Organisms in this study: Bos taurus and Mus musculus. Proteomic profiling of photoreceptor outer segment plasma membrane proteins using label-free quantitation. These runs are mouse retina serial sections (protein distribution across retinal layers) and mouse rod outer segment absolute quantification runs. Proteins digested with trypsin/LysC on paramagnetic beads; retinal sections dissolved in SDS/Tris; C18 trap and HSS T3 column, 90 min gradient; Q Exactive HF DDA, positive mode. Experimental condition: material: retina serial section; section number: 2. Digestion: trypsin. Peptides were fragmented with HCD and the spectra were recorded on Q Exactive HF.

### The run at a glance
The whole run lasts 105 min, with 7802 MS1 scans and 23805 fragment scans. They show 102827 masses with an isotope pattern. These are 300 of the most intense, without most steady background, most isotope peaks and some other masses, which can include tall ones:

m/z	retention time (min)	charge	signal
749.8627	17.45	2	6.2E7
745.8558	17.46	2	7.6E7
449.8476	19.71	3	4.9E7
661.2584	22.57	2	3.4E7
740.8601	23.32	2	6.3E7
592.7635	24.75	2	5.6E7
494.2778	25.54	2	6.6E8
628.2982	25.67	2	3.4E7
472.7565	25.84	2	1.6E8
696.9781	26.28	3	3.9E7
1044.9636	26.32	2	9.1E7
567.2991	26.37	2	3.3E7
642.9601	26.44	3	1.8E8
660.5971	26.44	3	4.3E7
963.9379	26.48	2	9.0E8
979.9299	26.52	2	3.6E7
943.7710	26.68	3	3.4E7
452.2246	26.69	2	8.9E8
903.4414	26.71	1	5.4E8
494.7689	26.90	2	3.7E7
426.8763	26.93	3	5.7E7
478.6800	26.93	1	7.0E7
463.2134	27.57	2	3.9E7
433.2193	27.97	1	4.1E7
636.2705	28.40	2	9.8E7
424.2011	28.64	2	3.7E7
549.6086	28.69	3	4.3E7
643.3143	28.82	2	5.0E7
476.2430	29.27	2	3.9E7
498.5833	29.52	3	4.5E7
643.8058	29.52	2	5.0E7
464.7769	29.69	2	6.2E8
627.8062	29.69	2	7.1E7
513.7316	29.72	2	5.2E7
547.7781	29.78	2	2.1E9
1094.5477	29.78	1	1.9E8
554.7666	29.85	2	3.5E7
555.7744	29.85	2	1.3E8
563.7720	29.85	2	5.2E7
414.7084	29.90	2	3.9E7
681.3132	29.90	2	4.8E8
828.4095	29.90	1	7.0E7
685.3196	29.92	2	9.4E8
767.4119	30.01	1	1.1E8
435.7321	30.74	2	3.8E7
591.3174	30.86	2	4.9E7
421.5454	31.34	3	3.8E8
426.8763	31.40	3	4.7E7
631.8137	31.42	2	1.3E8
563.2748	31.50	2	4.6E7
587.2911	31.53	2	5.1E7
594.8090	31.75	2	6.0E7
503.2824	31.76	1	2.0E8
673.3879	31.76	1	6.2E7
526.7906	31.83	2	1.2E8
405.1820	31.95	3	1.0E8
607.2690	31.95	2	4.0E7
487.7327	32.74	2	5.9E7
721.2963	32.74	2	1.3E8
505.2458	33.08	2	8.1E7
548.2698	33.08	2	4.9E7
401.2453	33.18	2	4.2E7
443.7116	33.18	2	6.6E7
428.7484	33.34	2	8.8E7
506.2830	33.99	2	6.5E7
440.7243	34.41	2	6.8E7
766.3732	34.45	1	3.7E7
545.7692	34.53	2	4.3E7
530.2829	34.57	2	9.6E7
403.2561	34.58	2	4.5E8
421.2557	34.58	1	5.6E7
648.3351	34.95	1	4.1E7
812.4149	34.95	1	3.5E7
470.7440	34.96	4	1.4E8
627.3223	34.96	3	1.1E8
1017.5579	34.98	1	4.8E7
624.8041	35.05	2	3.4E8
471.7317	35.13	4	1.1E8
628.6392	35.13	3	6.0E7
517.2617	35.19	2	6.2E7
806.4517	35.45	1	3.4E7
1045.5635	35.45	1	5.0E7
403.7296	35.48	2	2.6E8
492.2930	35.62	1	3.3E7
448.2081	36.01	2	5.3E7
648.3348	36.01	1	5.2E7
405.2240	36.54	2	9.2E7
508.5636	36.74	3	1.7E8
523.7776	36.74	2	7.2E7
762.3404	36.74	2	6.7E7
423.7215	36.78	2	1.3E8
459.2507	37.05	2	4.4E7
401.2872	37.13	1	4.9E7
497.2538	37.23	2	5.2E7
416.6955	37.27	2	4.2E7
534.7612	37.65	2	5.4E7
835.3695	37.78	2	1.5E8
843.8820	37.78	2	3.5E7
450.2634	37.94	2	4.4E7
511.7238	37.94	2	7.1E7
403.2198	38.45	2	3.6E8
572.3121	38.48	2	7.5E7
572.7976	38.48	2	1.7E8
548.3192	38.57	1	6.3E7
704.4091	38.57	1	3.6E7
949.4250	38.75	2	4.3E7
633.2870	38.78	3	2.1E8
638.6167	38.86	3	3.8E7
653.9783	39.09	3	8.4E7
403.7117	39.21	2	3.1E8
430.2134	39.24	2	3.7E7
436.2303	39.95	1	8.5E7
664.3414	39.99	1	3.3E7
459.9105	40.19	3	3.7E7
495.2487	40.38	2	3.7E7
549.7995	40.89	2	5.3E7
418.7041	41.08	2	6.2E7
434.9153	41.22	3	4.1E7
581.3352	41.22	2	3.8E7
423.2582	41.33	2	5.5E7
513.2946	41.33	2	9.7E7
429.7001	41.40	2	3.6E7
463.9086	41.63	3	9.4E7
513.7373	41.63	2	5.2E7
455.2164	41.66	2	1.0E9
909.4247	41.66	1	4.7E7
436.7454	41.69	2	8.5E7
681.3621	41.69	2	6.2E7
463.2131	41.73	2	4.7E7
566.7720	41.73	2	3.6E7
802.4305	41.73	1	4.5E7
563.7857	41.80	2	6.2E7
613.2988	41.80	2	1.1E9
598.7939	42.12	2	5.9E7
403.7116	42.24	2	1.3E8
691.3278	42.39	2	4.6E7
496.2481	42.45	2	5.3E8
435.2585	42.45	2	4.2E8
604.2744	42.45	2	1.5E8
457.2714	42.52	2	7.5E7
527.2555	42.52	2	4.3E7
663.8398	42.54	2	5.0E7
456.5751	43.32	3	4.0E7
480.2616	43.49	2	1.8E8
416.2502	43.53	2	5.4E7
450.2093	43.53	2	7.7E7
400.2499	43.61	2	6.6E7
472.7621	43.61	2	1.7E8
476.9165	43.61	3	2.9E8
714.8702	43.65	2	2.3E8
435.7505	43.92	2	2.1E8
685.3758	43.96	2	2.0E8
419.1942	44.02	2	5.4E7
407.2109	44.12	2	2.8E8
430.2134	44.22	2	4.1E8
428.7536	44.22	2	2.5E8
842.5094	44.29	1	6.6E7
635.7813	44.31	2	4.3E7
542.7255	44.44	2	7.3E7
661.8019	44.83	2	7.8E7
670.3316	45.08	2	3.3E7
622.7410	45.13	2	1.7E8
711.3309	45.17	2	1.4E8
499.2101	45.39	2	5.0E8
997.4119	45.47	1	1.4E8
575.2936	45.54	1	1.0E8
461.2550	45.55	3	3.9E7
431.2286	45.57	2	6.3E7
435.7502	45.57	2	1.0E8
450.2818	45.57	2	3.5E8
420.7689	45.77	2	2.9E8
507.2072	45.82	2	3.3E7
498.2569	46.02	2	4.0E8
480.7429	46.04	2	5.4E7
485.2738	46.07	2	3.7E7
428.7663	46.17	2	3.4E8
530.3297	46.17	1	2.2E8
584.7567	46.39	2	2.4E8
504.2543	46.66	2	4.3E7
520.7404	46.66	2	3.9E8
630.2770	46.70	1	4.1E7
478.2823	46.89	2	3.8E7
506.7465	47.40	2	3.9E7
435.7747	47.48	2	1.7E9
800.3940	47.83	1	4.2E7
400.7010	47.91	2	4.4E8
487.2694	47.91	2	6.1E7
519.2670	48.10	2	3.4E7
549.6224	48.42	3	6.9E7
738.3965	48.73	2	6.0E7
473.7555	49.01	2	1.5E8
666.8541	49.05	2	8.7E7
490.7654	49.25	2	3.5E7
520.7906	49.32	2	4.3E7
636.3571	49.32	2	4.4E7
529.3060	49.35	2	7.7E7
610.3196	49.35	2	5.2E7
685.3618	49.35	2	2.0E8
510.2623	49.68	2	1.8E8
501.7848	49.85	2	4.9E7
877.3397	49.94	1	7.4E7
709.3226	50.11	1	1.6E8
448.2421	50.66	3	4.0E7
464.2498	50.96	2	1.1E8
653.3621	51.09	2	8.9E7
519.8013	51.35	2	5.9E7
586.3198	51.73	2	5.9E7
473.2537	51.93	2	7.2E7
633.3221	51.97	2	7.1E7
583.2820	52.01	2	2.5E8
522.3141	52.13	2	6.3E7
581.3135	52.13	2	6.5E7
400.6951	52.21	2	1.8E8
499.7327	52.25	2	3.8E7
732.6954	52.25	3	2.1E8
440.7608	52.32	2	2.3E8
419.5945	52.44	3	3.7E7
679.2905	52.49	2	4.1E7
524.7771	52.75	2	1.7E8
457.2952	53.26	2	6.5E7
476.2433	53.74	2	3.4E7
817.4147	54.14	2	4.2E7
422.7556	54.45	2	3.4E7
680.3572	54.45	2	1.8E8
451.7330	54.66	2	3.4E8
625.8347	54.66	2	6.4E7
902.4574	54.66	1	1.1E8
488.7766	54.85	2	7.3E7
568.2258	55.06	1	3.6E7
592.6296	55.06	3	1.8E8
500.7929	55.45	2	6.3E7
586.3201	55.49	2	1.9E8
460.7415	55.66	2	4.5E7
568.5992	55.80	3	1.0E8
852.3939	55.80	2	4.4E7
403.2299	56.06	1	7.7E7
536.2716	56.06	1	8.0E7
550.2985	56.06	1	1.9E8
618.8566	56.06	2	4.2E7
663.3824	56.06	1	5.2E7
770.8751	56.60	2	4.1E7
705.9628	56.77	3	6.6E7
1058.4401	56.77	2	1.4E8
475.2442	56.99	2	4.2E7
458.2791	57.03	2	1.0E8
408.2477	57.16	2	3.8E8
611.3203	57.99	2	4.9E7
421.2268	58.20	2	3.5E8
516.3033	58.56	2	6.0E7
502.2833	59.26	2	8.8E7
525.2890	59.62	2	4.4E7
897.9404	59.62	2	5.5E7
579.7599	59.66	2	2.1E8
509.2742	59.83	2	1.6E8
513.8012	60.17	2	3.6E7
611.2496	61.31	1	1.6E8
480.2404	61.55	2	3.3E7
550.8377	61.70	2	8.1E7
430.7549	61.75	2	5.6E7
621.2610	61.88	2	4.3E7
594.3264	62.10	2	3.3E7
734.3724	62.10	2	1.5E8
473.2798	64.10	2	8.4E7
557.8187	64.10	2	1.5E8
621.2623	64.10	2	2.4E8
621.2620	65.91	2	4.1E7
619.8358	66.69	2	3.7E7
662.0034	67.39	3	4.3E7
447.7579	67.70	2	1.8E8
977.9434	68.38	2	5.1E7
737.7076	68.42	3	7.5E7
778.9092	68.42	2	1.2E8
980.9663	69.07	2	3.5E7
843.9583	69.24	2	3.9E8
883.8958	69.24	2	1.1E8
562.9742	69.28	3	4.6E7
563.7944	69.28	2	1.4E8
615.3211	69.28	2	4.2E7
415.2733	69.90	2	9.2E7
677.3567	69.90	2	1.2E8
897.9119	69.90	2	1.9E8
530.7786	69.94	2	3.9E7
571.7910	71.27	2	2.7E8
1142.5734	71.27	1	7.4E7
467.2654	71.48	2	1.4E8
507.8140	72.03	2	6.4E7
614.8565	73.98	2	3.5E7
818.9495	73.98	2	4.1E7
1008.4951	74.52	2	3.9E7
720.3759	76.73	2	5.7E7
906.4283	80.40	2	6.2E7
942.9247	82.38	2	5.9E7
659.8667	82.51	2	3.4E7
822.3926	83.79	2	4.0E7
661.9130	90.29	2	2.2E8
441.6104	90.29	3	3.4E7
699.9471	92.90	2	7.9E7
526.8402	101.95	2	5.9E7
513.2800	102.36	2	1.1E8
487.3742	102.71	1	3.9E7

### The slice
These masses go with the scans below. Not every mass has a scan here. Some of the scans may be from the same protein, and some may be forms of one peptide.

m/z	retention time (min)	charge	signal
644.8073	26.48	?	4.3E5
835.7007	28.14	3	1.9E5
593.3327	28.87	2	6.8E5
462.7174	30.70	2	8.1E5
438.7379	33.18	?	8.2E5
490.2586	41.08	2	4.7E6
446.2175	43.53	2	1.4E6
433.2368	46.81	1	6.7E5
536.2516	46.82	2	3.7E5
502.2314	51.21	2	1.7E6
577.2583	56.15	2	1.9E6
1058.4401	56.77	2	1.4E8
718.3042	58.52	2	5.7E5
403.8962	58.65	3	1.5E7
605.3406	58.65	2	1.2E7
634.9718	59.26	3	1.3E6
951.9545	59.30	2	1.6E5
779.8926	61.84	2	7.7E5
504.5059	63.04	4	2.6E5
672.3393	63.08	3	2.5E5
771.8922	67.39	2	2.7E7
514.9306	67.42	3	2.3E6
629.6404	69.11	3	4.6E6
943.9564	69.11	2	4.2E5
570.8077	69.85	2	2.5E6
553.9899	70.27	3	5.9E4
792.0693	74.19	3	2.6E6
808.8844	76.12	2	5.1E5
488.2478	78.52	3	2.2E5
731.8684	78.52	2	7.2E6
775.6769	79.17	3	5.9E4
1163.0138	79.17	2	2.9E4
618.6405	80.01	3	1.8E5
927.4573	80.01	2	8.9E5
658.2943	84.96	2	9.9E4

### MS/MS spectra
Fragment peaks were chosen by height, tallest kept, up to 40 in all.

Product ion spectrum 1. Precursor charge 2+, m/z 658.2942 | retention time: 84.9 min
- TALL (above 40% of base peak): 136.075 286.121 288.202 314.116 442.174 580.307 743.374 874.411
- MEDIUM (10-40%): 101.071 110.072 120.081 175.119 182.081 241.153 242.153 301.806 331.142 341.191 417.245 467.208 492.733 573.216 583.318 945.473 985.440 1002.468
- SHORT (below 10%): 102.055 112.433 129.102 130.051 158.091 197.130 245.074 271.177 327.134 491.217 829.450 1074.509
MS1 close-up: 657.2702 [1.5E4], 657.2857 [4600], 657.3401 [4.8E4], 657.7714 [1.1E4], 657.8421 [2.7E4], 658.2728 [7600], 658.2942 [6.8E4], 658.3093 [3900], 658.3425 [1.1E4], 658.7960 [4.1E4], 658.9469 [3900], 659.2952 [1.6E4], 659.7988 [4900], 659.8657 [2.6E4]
Peak identities: 101.071 = imm Q; 102.055 = imm E; 136.075 = imm Y; 158.091 = y1-NH3; 175.119 = y1; 271.177 = y2-NH3; 286.121 = a3; 288.202 = y2; 314.116 = b3; 327.134 = YY internal; 417.245 = y3; 442.174 = b4; 492.733 = y7-H2O²⁺; 573.216 = b5; 580.307 = y4; 743.374 = y5; 874.411 = y6; 985.440 = y7-NH3; 1002.468 = y7
Proposed peptide: C[+39.9949]GIQMYYELR (70%); or anything else (30%)
From: Rod cGMP-specific 3',5'-cyclic phosphodiesterase subunit alpha (Pde6a, P27664), if the peptide is right

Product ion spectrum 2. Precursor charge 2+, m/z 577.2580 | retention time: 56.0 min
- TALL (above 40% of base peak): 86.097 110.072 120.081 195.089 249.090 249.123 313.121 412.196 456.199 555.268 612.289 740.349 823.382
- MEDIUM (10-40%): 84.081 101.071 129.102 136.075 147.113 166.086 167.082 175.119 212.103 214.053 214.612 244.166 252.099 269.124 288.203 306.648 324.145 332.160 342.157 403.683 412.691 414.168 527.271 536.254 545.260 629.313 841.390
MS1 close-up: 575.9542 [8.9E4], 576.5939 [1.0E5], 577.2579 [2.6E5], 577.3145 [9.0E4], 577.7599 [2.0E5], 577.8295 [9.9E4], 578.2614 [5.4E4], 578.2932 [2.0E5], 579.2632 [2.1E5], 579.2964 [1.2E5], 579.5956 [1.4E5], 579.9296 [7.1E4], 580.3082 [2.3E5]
Peak identities: 101.071 = imm Q; 110.072 = imm H; 120.081 = imm F; 166.086 = y1; 195.089 = b2; 249.090 = TM[+15.9949] internal; 249.123 = y2-CH4SO; 306.648 = b6²⁺; 313.121 = y2; 324.145 = b3-H2O; 342.157 = b3; 412.196 = b8-H2O²⁺; 412.691 = b8-NH3²⁺; 414.168 = y3; 456.199 = b4; 527.271 = a5; 545.260 = prec-CH4SO²⁺; 555.268 = b5; 612.289 = b6; 740.349 = b7; 823.382 = b8-H2O; 841.390 = b8
Proposed peptide: HGFNVGQTM[+15.9949]F (99%)
From: Rod cGMP-specific 3',5'-cyclic phosphodiesterase subunit alpha (Pde6a, P27664) (or a close relative)

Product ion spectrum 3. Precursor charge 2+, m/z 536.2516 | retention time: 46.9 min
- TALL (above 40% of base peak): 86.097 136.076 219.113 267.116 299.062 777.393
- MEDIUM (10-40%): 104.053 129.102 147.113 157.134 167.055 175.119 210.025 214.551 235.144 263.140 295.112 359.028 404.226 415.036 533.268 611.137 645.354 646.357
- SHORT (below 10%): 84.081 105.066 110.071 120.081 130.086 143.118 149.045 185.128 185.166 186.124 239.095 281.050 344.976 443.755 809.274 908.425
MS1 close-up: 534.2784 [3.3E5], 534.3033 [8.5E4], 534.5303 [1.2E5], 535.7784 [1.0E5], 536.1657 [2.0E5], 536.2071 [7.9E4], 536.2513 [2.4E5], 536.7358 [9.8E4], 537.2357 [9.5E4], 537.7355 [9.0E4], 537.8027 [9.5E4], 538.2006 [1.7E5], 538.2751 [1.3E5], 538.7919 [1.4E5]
Peak identities: 86.097 = imm L/I; 104.053 = imm M; 136.076 = imm Y; 175.119 = y1; 267.116 = a2; 295.112 = b2; 404.226 = y3; 533.268 = y4; 646.357 = y5; 777.393 = y6; 908.425 = y7
Proposed peptide: YMMLEQTR (99%)
From: Rod cGMP-specific 3',5'-cyclic phosphodiesterase subunit alpha (Pde6a, P27664)

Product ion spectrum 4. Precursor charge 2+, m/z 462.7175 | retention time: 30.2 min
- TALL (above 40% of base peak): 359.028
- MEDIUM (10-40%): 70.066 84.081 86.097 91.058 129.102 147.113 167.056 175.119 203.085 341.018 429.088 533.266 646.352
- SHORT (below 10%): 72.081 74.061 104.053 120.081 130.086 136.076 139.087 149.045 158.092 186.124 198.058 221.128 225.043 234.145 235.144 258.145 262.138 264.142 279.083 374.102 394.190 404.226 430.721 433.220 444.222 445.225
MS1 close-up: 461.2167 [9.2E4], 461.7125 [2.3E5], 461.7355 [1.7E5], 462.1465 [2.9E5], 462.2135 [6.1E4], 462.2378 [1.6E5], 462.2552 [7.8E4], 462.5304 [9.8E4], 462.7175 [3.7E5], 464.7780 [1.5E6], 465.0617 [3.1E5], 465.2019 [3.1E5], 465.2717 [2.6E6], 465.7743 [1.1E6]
Relative to scan 3, the neutral mass is about 147.07 Da lighter. Recurring here: scan 3's y1, y3, y4 and y5.
Peak identities: 74.061 = imm T; 86.097 = imm L/I; 104.053 = imm M; 158.092 = y1-NH3; 175.119 = y1; 279.083 = b2; 404.226 = y3; 430.721 = prec-CH4SO²⁺; 533.266 = y4; 646.352 = y5
Proposed peptide: M[+15.9949]MLEQTR (50%); or MM[+15.9949]LEQTR (45%)
The peaks do not settle the modification site.
From: Rod cGMP-specific 3',5'-cyclic phosphodiesterase subunit alpha (Pde6a, P27664)

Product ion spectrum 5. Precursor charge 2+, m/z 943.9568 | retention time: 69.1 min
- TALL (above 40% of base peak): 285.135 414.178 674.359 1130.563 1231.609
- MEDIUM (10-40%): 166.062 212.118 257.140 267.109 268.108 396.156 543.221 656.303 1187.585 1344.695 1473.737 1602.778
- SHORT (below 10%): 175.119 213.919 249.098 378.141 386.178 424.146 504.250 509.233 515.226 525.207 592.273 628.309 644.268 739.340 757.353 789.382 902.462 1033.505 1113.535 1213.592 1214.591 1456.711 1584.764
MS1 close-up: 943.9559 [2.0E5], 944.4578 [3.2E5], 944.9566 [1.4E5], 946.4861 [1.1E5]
Peak identities: 175.119 = y1; 249.098 = HE-H2O internal; 257.140 = a2; 267.109 = HE internal; 285.135 = b2; 386.178 = a3; 414.178 = b3; 504.250 = y4; 509.233 = HEEI internal; 515.226 = a4; 525.207 = b4-H2O; 543.221 = b4; 628.309 = a5; 656.303 = b5; 674.359 = y6; 739.340 = b6-H2O; 757.353 = b6; 789.382 = y7; 902.462 = y8; 1033.505 = y9; 1113.535 = y10-NH3; 1130.563 = y10; 1213.592 = y11-H2O; 1214.591 = y11-NH3; 1231.609 = y11; 1344.695 = y12; 1456.711 = y13-NH3; 1473.737 = y13; 1584.764 = y14-H2O; 1602.778 = y14
Proposed peptide: FHEEITPMLDGITNNR (99%)
From: Rod cGMP-specific 3',5'-cyclic phosphodiesterase subunit alpha (Pde6a, P27664)

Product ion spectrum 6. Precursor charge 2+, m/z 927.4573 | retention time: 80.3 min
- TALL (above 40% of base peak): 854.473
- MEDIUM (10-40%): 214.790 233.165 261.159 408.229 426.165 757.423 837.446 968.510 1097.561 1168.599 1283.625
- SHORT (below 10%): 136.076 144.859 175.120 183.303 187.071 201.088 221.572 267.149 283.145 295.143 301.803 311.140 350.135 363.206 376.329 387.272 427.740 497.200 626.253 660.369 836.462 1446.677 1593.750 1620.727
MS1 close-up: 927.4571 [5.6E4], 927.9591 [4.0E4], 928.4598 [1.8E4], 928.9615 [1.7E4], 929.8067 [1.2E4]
Peak identities: 136.076 = imm Y; 175.120 = y1; 187.071 = DA internal; 201.088 = AE internal; 233.165 = a2; 261.159 = b2; 267.149 = FF-CO internal; 283.145 = FY-CO internal; 295.143 = FF internal; 311.140 = FY internal; 350.135 = YDA internal; 387.272 = y3; 408.229 = b3; 426.165 = FYD internal; 427.740 = y8²⁺; 497.200 = FYDA internal; 660.369 = y6; 757.423 = y7; 836.462 = y8-H2O; 837.446 = y8-NH3; 854.473 = y8; 968.510 = y9; 1097.561 = y10; 1168.599 = y11; 1283.625 = y12; 1446.677 = y13; 1593.750 = y14
Proposed peptide: IFFYDAENPPGSEVLR (99%)
From: Serum paraoxonase/arylesterase 1 (Pon1, P52430)

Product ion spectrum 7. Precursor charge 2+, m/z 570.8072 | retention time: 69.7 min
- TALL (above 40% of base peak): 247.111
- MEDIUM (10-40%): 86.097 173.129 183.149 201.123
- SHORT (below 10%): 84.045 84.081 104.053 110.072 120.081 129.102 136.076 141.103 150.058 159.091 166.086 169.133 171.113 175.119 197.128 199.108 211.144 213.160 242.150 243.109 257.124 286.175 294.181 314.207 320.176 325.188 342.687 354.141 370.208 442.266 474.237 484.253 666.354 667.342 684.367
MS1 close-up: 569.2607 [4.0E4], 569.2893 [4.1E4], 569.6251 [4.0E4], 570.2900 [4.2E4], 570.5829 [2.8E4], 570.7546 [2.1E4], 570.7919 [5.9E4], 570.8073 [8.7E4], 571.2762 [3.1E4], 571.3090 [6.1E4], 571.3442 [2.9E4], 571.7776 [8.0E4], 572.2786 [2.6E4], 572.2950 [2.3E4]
Peak identities: 84.045 = imm Q-NH3; 86.097 = imm L/I; 104.053 = imm M; 150.058 = y1; 173.129 = a2; 183.149 = PI-CO internal; 201.123 = b2; 211.144 = PI internal; 213.160 = VL internal; 242.150 = LQ internal; 243.109 = QN internal; 247.111 = y2; 257.124 = QQ internal; 314.207 = b3; 325.188 = NPI internal; 370.208 = LQQ internal; 442.266 = b4; 484.253 = LQQN internal; 666.354 = b6-H2O; 667.342 = b6-NH3; 684.367 = b6
Proposed peptide: TVLQQNPIPM (99%)
From: Rod cGMP-specific 3',5'-cyclic phosphodiesterase subunit alpha (Pde6a, P27664)

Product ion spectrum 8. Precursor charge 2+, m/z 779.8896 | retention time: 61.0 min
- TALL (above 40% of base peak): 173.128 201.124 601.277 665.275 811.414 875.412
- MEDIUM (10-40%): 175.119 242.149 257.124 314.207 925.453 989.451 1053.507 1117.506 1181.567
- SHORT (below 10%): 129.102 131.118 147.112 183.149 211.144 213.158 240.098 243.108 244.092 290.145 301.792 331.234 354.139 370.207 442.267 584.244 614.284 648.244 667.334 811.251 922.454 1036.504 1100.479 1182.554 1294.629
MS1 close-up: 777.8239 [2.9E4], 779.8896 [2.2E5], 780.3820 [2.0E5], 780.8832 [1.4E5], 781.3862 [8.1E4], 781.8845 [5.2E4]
Relative to scan 7, this peptide measures about 418.16 Da heavier. Recurring here: that scan's b2, b3 and b4. Moved by the same mass: that scan's y2 to 665.275 (y5 here).
Peak identities: 173.128 = a2; 175.119 = y1; 183.149 = PI-CO internal; 201.124 = b2; 211.144 = PI internal; 213.158 = VL internal; 242.149 = LQ internal; 243.108 = QN internal; 257.124 = QQ internal; 290.145 = y2; 314.207 = b3; 370.207 = LQQ internal; 442.267 = b4; 601.277 = y5-CH4SO; 614.284 = y10-H2O²⁺; 648.244 = y5-NH3; 665.275 = y5; 667.334 = b6-NH3; 811.414 = y7-CH4SO; 875.412 = y7; 925.453 = y8-CH4SO; 989.451 = y8; 1100.479 = y9-NH3; 1117.506 = y9; 1181.567 = y10-CH4SO
Proposed peptide: TVLQQNPIPMM[+15.9949]DR (65%); or TVLQQNPIPM[+15.9949]MDR (30%)
The peaks do not settle the modification site.
From: Rod cGMP-specific 3',5'-cyclic phosphodiesterase subunit alpha (Pde6a, P27664)

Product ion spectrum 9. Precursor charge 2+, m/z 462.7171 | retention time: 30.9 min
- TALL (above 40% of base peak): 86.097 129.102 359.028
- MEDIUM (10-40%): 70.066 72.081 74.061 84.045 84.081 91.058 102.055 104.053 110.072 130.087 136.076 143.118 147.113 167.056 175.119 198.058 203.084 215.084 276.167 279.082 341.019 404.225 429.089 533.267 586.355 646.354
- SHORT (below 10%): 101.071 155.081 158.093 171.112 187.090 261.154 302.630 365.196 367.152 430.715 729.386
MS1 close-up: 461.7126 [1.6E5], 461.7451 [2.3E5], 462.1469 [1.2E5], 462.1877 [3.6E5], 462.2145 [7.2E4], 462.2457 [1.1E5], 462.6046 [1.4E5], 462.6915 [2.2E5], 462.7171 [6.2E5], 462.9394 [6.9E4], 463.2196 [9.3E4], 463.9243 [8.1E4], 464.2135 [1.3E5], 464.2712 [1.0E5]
Compared with scan 3, this peptide measures about 147.07 Da lighter. Recurring here: scan 3's y1, y3, y4 and y5.
Peak identities: 74.061 = imm T; 84.045 = imm E-H2O; 86.097 = imm L/I; 101.071 = imm Q; 102.055 = imm E; 104.053 = imm M; 158.093 = y1-NH3; 175.119 = y1; 215.084 = b2-CH4SO; 276.167 = y2; 279.082 = b2; 404.225 = y3; 430.715 = prec-CH4SO²⁺; 533.267 = y4; 646.354 = y5
Proposed peptide: M[+15.9949]MLEQTR (65%); or MM[+15.9949]LEQTR (35%)
The peaks do not settle the modification site.
From: Rod cGMP-specific 3',5'-cyclic phosphodiesterase subunit alpha (Pde6a, P27664)

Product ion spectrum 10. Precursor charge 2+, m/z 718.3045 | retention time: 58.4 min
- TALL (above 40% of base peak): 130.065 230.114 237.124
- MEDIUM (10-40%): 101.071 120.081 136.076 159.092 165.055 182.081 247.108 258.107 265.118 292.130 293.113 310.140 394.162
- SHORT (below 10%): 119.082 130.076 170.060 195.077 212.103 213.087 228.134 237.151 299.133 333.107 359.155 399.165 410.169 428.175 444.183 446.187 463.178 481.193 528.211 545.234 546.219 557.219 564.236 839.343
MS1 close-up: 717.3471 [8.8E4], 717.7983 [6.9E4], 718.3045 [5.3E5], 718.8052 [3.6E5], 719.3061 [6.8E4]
Peak identities: 101.071 = imm Q; 136.076 = imm Y; 159.092 = imm W; 182.081 = y1; 212.103 = TQ-H2O internal; 230.114 = TQ internal; 237.124 = a2; 247.108 = b2-H2O; 258.107 = QE internal; 265.118 = b2; 292.130 = y2-H2O; 293.113 = y2-NH3; 310.140 = y2; 359.155 = TQE internal; 394.162 = b3; 446.187 = ESTQ internal; 463.178 = b4-H2O; 481.193 = b4; 545.234 = TQEW internal; 564.236 = b5-H2O; 839.343 = b7
Proposed peptide: TYESTQEWTQY (99%)
From: Rod cGMP-specific 3',5'-cyclic phosphodiesterase subunit alpha (Pde6a, P27664)

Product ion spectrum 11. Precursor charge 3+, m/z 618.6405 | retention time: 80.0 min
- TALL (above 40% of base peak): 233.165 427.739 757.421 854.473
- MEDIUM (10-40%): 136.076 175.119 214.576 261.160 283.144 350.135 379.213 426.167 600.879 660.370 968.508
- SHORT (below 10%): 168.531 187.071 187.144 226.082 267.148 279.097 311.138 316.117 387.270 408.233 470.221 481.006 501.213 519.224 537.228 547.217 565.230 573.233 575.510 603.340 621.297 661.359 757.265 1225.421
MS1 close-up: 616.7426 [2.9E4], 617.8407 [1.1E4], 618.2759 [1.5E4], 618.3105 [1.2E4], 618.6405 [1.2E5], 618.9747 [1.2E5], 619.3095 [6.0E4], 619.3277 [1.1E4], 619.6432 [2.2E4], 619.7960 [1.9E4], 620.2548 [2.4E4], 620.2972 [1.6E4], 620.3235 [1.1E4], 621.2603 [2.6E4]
Same neutral mass as scan 6, in a different charge state and at about the same time. Shared peaks include that scan's b3, y1, y3, y6, y7, y8, y8²⁺ and y9.
Peak identities: 136.076 = imm Y; 175.119 = y1; 187.071 = DA internal; 233.165 = a2; 261.160 = b2; 279.097 = YD internal; 283.144 = FY-CO internal; 311.138 = FY internal; 350.135 = YDA internal; 379.213 = y7²⁺; 387.270 = y3; 408.233 = b3; 426.167 = FYD internal; 427.739 = y8²⁺; 470.221 = PGSEV internal; 573.233 = FFYD internal; 603.340 = y5; 660.370 = y6; 757.421 = y7; 854.473 = y8; 968.508 = y9
Proposed peptide: IFFYDAENPPGSEVLR (99%)
From: Serum paraoxonase/arylesterase 1 (Pon1, P52430)

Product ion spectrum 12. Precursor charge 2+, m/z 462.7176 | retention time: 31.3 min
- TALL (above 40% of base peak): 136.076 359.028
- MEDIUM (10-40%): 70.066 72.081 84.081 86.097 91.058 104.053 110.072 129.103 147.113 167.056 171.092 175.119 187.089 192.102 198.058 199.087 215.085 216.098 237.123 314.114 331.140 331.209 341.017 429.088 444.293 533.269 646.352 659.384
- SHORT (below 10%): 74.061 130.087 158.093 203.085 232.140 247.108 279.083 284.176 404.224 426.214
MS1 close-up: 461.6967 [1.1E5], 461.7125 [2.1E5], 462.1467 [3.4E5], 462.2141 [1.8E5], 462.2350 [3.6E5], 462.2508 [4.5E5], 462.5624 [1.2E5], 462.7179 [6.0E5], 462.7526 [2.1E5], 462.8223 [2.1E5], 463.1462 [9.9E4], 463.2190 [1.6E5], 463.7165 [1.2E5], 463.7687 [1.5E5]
Compared with scan 3, this peptide measures about 147.07 Da lighter. Recurring here: that scan's y1, y3, y4 and y5.
Peak identities: 74.061 = imm T; 86.097 = imm L/I; 104.053 = imm M; 158.093 = y1-NH3; 175.119 = y1; 215.085 = b2-CH4SO; 279.083 = b2; 404.224 = y3; 533.269 = y4; 646.352 = y5
Proposed peptide: M[+15.9949]MLEQTR (65%); or MM[+15.9949]LEQTR (35%)
The peaks do not settle the modification site.
From: Rod cGMP-specific 3',5'-cyclic phosphodiesterase subunit alpha (Pde6a, P27664)

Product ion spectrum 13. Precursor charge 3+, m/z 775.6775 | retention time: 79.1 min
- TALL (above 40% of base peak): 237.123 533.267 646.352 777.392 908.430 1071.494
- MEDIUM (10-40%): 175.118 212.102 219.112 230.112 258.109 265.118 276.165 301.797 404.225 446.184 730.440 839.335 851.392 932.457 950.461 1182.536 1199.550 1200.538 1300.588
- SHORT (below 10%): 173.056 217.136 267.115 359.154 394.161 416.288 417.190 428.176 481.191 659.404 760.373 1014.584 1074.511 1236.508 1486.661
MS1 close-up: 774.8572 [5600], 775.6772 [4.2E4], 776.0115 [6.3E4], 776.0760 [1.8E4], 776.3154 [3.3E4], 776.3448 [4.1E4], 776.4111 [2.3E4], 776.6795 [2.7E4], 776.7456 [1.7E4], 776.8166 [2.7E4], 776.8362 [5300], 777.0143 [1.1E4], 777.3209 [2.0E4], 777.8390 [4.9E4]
Compared with scan 10, the neutral mass is about 889.42 Da heavier. The peaks in common include that scan's b2, b3, b4 and b7. Moved by the same mass: that scan's y1 to 1071.494 (y8 here), y2 to 1199.550 (y9 here).
Peak identities: 175.118 = y1; 212.102 = TQ-H2O internal; 230.112 = TQ internal; 237.123 = a2; 258.109 = QE internal; 265.118 = b2; 276.165 = y2; 359.154 = TQE internal; 394.161 = b3; 404.225 = y3; 446.184 = ESTQ internal; 481.191 = b4; 533.267 = y4; 646.352 = y5; 760.373 = y6-NH3; 777.392 = y6; 839.335 = b7; 908.430 = y7; 1071.494 = y8; 1182.536 = y9-NH3; 1199.550 = y9; 1236.508 = b10-H2O; 1300.588 = y10; 1486.661 = y11
Proposed peptide: TYESTQEWTQYMMLEQTR (99%)
From: Rod cGMP-specific 3',5'-cyclic phosphodiesterase subunit alpha (Pde6a, P27664)

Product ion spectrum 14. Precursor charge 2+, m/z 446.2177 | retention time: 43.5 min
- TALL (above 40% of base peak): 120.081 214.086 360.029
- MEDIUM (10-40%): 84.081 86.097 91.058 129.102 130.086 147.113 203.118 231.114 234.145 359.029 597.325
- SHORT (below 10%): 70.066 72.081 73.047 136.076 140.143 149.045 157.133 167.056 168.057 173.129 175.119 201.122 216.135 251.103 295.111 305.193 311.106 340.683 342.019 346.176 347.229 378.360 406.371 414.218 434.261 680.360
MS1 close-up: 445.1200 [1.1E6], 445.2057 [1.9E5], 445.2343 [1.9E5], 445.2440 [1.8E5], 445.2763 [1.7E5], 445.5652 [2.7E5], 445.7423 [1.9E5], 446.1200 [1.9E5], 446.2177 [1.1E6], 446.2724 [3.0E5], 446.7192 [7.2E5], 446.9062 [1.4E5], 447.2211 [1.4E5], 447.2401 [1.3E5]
Peak identities: 84.081 = imm K-NH3; 86.097 = imm L/I; 120.081 = imm F; 129.102 = y1-H2O; 130.086 = y1-NH3; 136.076 = imm Y; 147.113 = y1; 173.129 = SL-CO internal; 201.122 = SL internal; 216.135 = y2-H2O; 231.114 = b2-CH4SO; 234.145 = y2; 251.103 = YS internal; 295.111 = b2; 311.106 = M[+15.9949]Y internal; 347.229 = y3; 414.218 = prec-CH4SO²⁺; 434.261 = y4; 597.325 = y5; 680.360 = y6-CH4SO
Proposed peptide: FM[+15.9949]YSLSK (99%)
From: Rod cGMP-specific 3',5'-cyclic phosphodiesterase subunit alpha (Pde6a, P27664)

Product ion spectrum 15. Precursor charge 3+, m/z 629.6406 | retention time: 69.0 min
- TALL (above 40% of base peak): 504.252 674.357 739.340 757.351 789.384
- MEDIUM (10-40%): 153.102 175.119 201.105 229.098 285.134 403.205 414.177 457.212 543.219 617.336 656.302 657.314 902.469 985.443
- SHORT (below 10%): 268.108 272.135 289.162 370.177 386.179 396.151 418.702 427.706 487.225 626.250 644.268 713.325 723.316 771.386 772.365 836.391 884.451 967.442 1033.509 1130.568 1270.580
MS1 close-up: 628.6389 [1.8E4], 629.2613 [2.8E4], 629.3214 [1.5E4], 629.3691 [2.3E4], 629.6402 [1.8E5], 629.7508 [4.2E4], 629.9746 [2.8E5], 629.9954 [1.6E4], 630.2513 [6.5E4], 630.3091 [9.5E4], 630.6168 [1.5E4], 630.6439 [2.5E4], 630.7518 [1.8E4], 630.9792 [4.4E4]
The same neutral mass as scan 5, in a different charge state and at about the same time. Recurring here: scan 5's b6, y1, y4, y6, y7, y8, y9 and y10.
Peak identities: 175.119 = y1; 201.105 = PM-CO internal; 229.098 = PM internal; 272.135 = y2-NH3; 285.134 = b2; 289.162 = y2; 370.177 = b6-H2O²⁺; 386.179 = a3; 396.151 = HEE internal; 403.205 = y3; 414.177 = b3; 418.702 = b7-H2O²⁺; 427.706 = b7²⁺; 457.212 = PMLD internal; 487.225 = y4-NH3; 504.252 = y4; 543.219 = b4; 617.336 = y5; 656.302 = b5; 674.357 = y6; 739.340 = b6-H2O; 757.351 = b6; 772.365 = y7-NH3; 789.384 = y7; 836.391 = b7-H2O; 884.451 = y8-H2O; 902.469 = y8; 967.442 = b8-H2O; 985.443 = b8; 1033.509 = y9; 1130.568 = y10; 1270.580 = b11
Proposed peptide: FHEEITPMLDGITNNR (99%)
From: Rod cGMP-specific 3',5'-cyclic phosphodiesterase subunit alpha (Pde6a, P27664)

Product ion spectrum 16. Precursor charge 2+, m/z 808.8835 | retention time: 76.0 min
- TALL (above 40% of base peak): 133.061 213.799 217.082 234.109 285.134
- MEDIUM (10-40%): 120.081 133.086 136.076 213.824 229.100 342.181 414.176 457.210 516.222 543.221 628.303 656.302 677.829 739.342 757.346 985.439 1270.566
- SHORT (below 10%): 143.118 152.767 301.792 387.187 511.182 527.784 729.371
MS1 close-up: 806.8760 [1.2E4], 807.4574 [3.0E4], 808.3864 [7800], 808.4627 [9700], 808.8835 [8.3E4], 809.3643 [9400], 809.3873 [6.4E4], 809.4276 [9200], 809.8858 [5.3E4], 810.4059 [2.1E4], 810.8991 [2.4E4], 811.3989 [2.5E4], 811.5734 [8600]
Compared with scan 5, the neutral mass is about 270.15 Da lighter. Recurring here: that scan's b2, b3, b4, b5 and b6. Moved by the same mass: scan 5's y4 to 234.109 (y2 here).
Peak identities: 120.081 = imm F; 133.061 = y1; 217.082 = y2-NH3; 229.100 = PM internal; 234.109 = y2; 285.134 = b2; 342.181 = PML internal; 387.187 = y4-NH3; 414.176 = b3; 457.210 = PMLD internal; 543.221 = b4; 628.303 = a5; 656.302 = b5; 739.342 = b6-H2O; 757.346 = b6; 985.439 = b8; 1270.566 = b11
Proposed peptide: FHEEITPMLDGITN (99%)
From: Rod cGMP-specific 3',5'-cyclic phosphodiesterase subunit alpha (Pde6a, P27664)

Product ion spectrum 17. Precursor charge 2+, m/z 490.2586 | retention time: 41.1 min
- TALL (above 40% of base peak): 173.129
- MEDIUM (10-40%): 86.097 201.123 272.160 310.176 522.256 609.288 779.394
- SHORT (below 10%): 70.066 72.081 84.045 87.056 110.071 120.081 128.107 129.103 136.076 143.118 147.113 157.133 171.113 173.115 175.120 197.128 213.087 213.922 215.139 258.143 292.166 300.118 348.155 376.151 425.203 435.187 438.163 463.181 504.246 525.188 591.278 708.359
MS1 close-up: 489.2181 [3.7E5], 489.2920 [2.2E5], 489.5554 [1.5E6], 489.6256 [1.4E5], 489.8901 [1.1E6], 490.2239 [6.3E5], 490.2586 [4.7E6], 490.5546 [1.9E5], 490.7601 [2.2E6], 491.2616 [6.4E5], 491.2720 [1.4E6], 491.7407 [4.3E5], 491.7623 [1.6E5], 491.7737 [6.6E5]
Peak identities: 70.066 = imm P; 72.081 = imm V; 86.097 = imm L/I; 129.103 = y1-H2O; 136.076 = imm Y; 143.118 = AV-CO internal; 147.113 = y1; 171.113 = AV internal; 173.129 = a2; 201.123 = b2; 213.087 = PD internal; 258.143 = AVS internal; 272.160 = b3; 292.166 = y2-H2O; 300.118 = SPD internal; 310.176 = y2; 376.151 = PDY internal; 425.203 = y3; 463.181 = SPDY internal; 504.246 = y4-H2O; 522.256 = y4; 591.278 = y5-H2O; 609.288 = y5; 708.359 = y6; 779.394 = y7
Proposed peptide: SLAVSPDYK (99%)
From: Guanine nucleotide-binding protein G(I)/G(S)/G(T) subunit beta-3 (Gnb3, Q61011)

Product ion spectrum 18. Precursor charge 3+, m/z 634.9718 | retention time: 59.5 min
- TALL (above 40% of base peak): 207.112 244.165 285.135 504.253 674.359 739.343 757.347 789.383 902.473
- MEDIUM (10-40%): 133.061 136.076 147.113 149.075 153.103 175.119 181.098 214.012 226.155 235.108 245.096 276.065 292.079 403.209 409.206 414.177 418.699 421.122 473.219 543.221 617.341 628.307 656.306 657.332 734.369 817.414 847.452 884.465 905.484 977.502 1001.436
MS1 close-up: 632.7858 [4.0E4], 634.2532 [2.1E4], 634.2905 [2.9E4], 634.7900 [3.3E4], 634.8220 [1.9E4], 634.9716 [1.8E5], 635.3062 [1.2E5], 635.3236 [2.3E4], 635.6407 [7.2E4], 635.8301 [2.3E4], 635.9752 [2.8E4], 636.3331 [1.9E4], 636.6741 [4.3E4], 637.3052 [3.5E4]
Against scan 15, the neutral mass is about 15.99 Da heavier. Shared peaks include scan 15's b6, y1, y3, y4, y5, y6, y7 and y8. Shifted by that mass: that scan's b8 to 1001.436.
Peak identities: 175.119 = y1; 245.096 = PM[+15.9949] internal; 285.135 = b2; 403.209 = y3; 414.177 = b3; 418.699 = b7-H2O²⁺; 504.253 = y4; 543.221 = b4; 617.341 = y5; 628.307 = a5; 656.306 = b5; 657.332 = y6-NH3; 674.359 = y6; 739.343 = b6-H2O; 757.347 = b6; 789.383 = y7; 884.465 = y8-H2O; 902.473 = y8; 1001.436 = b8
Proposed peptide: FHEEITPM[+15.9949]LDGITNNR (99%)
From: Rod cGMP-specific 3',5'-cyclic phosphodiesterase subunit alpha (Pde6a, P27664)

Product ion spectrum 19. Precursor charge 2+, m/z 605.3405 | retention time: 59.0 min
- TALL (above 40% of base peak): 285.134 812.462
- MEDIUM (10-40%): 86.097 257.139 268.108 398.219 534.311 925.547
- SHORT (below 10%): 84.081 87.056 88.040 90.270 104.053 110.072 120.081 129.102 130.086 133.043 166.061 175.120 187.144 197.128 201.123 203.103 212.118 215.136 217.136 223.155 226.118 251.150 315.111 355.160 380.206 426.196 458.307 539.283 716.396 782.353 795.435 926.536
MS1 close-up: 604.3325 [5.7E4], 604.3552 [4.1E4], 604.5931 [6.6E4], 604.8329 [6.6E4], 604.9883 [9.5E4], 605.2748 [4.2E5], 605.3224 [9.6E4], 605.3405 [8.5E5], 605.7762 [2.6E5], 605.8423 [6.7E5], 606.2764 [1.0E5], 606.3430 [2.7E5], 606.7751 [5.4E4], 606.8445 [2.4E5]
Peak identities: 86.097 = imm L/I; 110.072 = imm H; 120.081 = imm F; 175.120 = y1; 223.155 = HI-CO internal; 226.118 = PQ internal; 251.150 = HI internal; 257.139 = a2; 285.134 = b2; 355.160 = PQE internal; 380.206 = b3-H2O; 398.219 = b3; 426.196 = PQEA internal; 458.307 = y4; 539.283 = PQEAL internal; 795.435 = y7-NH3; 812.462 = y7; 925.547 = y8
Proposed peptide: FHIPQEALVR (90%)
From: Rod cGMP-specific 3',5'-cyclic phosphodiesterase subunit alpha (Pde6a, P27664)

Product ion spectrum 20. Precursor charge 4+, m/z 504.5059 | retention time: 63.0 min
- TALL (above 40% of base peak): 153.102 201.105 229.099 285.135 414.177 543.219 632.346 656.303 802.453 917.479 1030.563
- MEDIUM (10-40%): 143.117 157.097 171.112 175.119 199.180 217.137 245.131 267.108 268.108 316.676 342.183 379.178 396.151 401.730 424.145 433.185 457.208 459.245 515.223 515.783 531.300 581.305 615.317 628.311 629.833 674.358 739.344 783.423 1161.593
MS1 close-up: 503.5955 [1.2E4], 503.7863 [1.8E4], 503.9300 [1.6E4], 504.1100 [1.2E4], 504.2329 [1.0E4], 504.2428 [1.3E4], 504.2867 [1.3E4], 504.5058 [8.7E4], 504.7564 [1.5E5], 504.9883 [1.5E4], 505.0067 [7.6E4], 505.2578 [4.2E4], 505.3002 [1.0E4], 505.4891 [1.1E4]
Relative to scan 15, this peptide measures about 128.09 Da heavier. Recurring here: that scan's b2, b3, b4 and b5. Shifted by that mass: that scan's y3 to 531.300 (y4 here), y4 to 632.346 (y5 here), y6 to 802.453 (y7 here), y7 to 917.479 (y8 here), y8 to 1030.563 (y9 here).
Peak identities: 143.117 = GI-CO internal; 171.112 = GI internal; 201.105 = PM-CO internal; 217.137 = ML-CO internal; 229.099 = PM internal; 245.131 = ML internal; 267.108 = HE internal; 285.135 = b2; 316.676 = y5²⁺; 342.183 = PML internal; 379.178 = b6²⁺; 396.151 = HEE internal; 401.730 = y7²⁺; 414.177 = b3; 457.208 = PMLD internal; 459.245 = y8²⁺; 515.223 = a4; 515.783 = y9²⁺; 531.300 = y4; 543.219 = b4; 581.305 = y10²⁺; 615.317 = y5-NH3; 628.311 = a5; 629.833 = y11²⁺; 632.346 = y5; 656.303 = b5; 739.344 = b6-H2O; 802.453 = y7; 917.479 = y8; 1030.563 = y9; 1161.593 = y10
Proposed peptide: FHEEITPMLDGITNNRK (99%)
From: Rod cGMP-specific 3',5'-cyclic phosphodiesterase subunit alpha (Pde6a, P27664)

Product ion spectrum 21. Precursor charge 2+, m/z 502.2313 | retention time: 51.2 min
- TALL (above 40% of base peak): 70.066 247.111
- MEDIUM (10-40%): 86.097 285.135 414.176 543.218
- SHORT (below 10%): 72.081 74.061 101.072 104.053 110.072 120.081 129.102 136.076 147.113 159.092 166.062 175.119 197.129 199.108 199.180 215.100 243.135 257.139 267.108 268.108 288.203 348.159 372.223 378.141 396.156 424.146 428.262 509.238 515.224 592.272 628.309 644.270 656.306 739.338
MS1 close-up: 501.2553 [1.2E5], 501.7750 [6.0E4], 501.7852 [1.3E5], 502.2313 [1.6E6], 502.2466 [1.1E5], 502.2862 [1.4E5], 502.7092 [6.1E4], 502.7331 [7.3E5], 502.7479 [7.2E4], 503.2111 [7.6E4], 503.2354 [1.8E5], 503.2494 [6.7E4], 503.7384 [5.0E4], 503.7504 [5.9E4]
Relative to scan 16, this peptide measures about 613.30 Da lighter. Shared peaks include that scan's b2, b3, b4 and b5.
Peak identities: 70.066 = imm P; 74.061 = imm T; 86.097 = imm L/I; 104.053 = imm M; 110.072 = imm H; 120.081 = imm F; 199.108 = TP internal; 243.135 = EI internal; 247.111 = y2; 257.139 = a2; 267.108 = HE internal; 285.135 = b2; 348.159 = y3; 414.176 = b3; 509.238 = HEEI internal; 515.224 = a4; 543.218 = b4; 628.309 = a5; 656.306 = b5; 739.338 = b6-H2O
Proposed peptide: FHEEITPM (95%)
From: Rod cGMP-specific 3',5'-cyclic phosphodiesterase subunit alpha (Pde6a, P27664)

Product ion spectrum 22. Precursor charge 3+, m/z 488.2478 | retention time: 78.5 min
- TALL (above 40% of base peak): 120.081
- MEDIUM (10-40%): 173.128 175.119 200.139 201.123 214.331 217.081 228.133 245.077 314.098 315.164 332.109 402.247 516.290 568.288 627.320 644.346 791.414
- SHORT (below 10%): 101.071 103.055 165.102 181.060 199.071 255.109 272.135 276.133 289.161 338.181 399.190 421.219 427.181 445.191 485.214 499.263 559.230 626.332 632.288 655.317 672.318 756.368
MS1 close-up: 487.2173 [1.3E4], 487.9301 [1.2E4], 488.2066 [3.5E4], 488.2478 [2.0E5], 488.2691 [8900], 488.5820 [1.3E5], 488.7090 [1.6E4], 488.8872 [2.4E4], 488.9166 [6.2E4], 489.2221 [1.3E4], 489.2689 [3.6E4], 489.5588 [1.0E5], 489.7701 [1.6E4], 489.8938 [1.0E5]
Peak identities: 101.071 = imm Q; 120.081 = imm F; 173.128 = SL-CO internal; 175.119 = y1; 200.139 = LN-CO internal; 201.123 = SL internal; 217.081 = a2; 228.133 = LN internal; 245.077 = b2; 272.135 = y2-NH3; 276.133 = FQ internal; 289.161 = y2; 314.098 = b3-H2O; 315.164 = SLN internal; 332.109 = b3; 402.247 = y3; 427.181 = b4-H2O; 445.191 = b4; 499.263 = y4-NH3; 516.290 = y4; 559.230 = b5; 627.320 = y5-NH3; 644.346 = y5; 672.318 = b6; 791.414 = y6
Proposed peptide: DESLNIFQNLNR (99%)
From: Rod cGMP-specific 3',5'-cyclic phosphodiesterase subunit alpha (Pde6a, P27664)

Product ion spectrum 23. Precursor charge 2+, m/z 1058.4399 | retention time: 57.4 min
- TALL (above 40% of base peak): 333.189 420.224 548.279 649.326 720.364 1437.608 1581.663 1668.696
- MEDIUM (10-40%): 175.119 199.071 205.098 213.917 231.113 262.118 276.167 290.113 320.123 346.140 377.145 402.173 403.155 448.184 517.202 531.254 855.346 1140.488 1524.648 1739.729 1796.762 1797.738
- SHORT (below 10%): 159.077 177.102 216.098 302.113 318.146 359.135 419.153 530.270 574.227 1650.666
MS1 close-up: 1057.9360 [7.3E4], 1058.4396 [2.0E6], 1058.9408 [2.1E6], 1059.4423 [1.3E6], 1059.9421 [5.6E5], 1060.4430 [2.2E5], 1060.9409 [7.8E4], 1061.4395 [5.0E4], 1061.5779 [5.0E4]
Peak identities: none
Proposed peptide: no confident match

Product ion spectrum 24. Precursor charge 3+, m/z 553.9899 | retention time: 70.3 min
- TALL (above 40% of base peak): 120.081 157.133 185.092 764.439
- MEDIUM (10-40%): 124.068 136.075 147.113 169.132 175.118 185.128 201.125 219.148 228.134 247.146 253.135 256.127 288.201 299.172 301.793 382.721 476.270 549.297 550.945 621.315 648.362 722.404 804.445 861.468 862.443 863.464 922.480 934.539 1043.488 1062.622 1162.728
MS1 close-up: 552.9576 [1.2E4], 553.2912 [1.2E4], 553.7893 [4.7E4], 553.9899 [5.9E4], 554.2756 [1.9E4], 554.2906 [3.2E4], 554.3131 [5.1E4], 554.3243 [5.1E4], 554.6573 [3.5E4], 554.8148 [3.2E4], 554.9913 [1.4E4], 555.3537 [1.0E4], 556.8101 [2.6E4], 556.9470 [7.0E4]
Peak identities: 157.133 = a2; 175.118 = y1; 185.128 = b2; 288.201 = y2; 299.172 = VQA internal; 382.721 = y6²⁺; 764.439 = y6; 934.539 = y8; 1062.622 = y9
Proposed peptide: ALQSVVQAVPLHELR (85%); or anything else (15%)
From: 26S proteasome non-ATPase regulatory subunit 5 (Psmd5, Q8BJY1)

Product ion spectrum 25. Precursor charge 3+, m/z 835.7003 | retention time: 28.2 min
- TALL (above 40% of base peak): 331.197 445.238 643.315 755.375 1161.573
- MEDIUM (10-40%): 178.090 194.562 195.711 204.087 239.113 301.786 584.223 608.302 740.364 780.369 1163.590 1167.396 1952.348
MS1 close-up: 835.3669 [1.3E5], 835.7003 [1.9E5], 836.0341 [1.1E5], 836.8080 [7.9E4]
Peak identities: 239.113 = b2; 643.315 = y5; 780.369 = y6; 1161.573 = y10
Proposed peptide: HTTDEPC[+57.0215]ESASQPGINHPENQR picked at isotope +1 (60%); or anything else (40%)
From: Uncharacterized protein (Pdzph1, Q8BGR1), if the peptide is right

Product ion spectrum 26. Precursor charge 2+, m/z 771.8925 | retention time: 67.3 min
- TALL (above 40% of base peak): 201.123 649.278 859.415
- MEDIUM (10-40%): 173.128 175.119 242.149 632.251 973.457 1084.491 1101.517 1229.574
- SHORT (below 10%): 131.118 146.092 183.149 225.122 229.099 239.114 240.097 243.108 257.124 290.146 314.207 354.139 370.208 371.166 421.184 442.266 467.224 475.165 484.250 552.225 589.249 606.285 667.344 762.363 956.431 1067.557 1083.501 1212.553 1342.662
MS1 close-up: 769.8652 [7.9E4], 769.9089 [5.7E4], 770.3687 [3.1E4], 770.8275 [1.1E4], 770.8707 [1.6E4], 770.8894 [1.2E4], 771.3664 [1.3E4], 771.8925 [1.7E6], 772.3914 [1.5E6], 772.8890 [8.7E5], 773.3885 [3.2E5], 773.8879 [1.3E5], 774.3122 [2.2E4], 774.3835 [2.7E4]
Compared with scan 7, this peptide measures about 402.17 Da heavier. The peaks in common include scan 7's b2, b3 and b4. Moved by the same mass: scan 7's y1 to 552.225 (y4 here), y2 to 649.278 (y5 here).
Peak identities: 173.128 = a2; 175.119 = y1; 201.123 = b2; 229.099 = PM internal; 242.149 = LQ internal; 243.108 = QN internal; 257.124 = QQ internal; 290.146 = y2; 314.207 = b3; 370.208 = LQQ internal; 371.166 = QQN internal; 421.184 = y3; 442.266 = b4; 475.165 = PMMD internal; 484.250 = LQQN internal; 552.225 = y4; 606.285 = y10-H2O²⁺; 632.251 = y5-NH3; 649.278 = y5; 667.344 = b6-NH3; 762.363 = y6; 859.415 = y7; 956.431 = y8-NH3; 973.457 = y8; 1083.501 = y9-H2O; 1084.491 = y9-NH3; 1101.517 = y9; 1212.553 = y10-NH3; 1229.574 = y10; 1342.662 = y11
Proposed peptide: TVLQQNPIPMMDR (99%)
From: Rod cGMP-specific 3',5'-cyclic phosphodiesterase subunit alpha (Pde6a, P27664)

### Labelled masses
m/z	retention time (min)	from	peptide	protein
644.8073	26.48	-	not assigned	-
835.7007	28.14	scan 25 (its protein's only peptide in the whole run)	HTTDEPC[+57.0215]ESASQPGINHPENQR picked at isotope +1 (uncertain)	Pdzph1, if the peptide is right (rests on one peptide)
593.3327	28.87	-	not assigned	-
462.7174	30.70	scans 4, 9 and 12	M[+15.9949]MLEQTR (site uncertain)	Pde6a
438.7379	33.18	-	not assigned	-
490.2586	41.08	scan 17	SLAVSPDYK	Gnb3
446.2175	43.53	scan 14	FM[+15.9949]YSLSK	Pde6a
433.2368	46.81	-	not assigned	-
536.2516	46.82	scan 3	YMMLEQTR	Pde6a
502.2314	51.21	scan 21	FHEEITPM	Pde6a
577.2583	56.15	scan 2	HGFNVGQTM[+15.9949]F	Pde6a (or a close relative)
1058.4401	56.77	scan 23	not assigned	-
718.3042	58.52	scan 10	TYESTQEWTQY	Pde6a
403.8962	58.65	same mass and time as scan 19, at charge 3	FHIPQEALVR	Pde6a
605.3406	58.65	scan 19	FHIPQEALVR	Pde6a
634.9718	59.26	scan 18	FHEEITPM[+15.9949]LDGITNNR	Pde6a
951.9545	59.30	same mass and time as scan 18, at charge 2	FHEEITPM[+15.9949]LDGITNNR	Pde6a
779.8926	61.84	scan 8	TVLQQNPIPMM[+15.9949]DR (site uncertain)	Pde6a
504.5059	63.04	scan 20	FHEEITPMLDGITNNRK	Pde6a
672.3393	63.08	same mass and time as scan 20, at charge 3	FHEEITPMLDGITNNRK	Pde6a
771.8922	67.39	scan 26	TVLQQNPIPMMDR	Pde6a
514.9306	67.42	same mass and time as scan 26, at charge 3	TVLQQNPIPMMDR	Pde6a
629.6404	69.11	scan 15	FHEEITPMLDGITNNR	Pde6a
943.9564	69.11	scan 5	FHEEITPMLDGITNNR	Pde6a
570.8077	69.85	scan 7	TVLQQNPIPM	Pde6a
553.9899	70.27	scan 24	ALQSVVQAVPLHELR	Psmd5
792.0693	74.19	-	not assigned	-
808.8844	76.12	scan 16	FHEEITPMLDGITN	Pde6a
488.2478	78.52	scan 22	DESLNIFQNLNR	Pde6a
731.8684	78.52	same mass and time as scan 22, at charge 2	DESLNIFQNLNR	Pde6a
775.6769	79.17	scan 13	TYESTQEWTQYMMLEQTR	Pde6a
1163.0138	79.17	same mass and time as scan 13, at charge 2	TYESTQEWTQYMMLEQTR	Pde6a
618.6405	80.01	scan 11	IFFYDAENPPGSEVLR	Pon1
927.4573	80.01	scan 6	IFFYDAENPPGSEVLR	Pon1
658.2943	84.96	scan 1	C[+39.9949]GIQMYYELR (uncertain)	Pde6a, if the peptide is right

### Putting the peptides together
- Scans 2, 3, 4, 5, 7, 8, 9, 10, 12, 13, 14, 15, 16, 18, 19, 20, 21, 22 and 26: 14 peptides of Rod cGMP-specific 3',5'-cyclic phosphodiesterase subunit alpha (Pde6a, P27664). These scans cover residues 535-551, 563-572, 641-652, 690-707, 751-763 and 791-807 of its 859 residues. 1 of the peptides could also come from a close relative. Scan 1 may belong here too.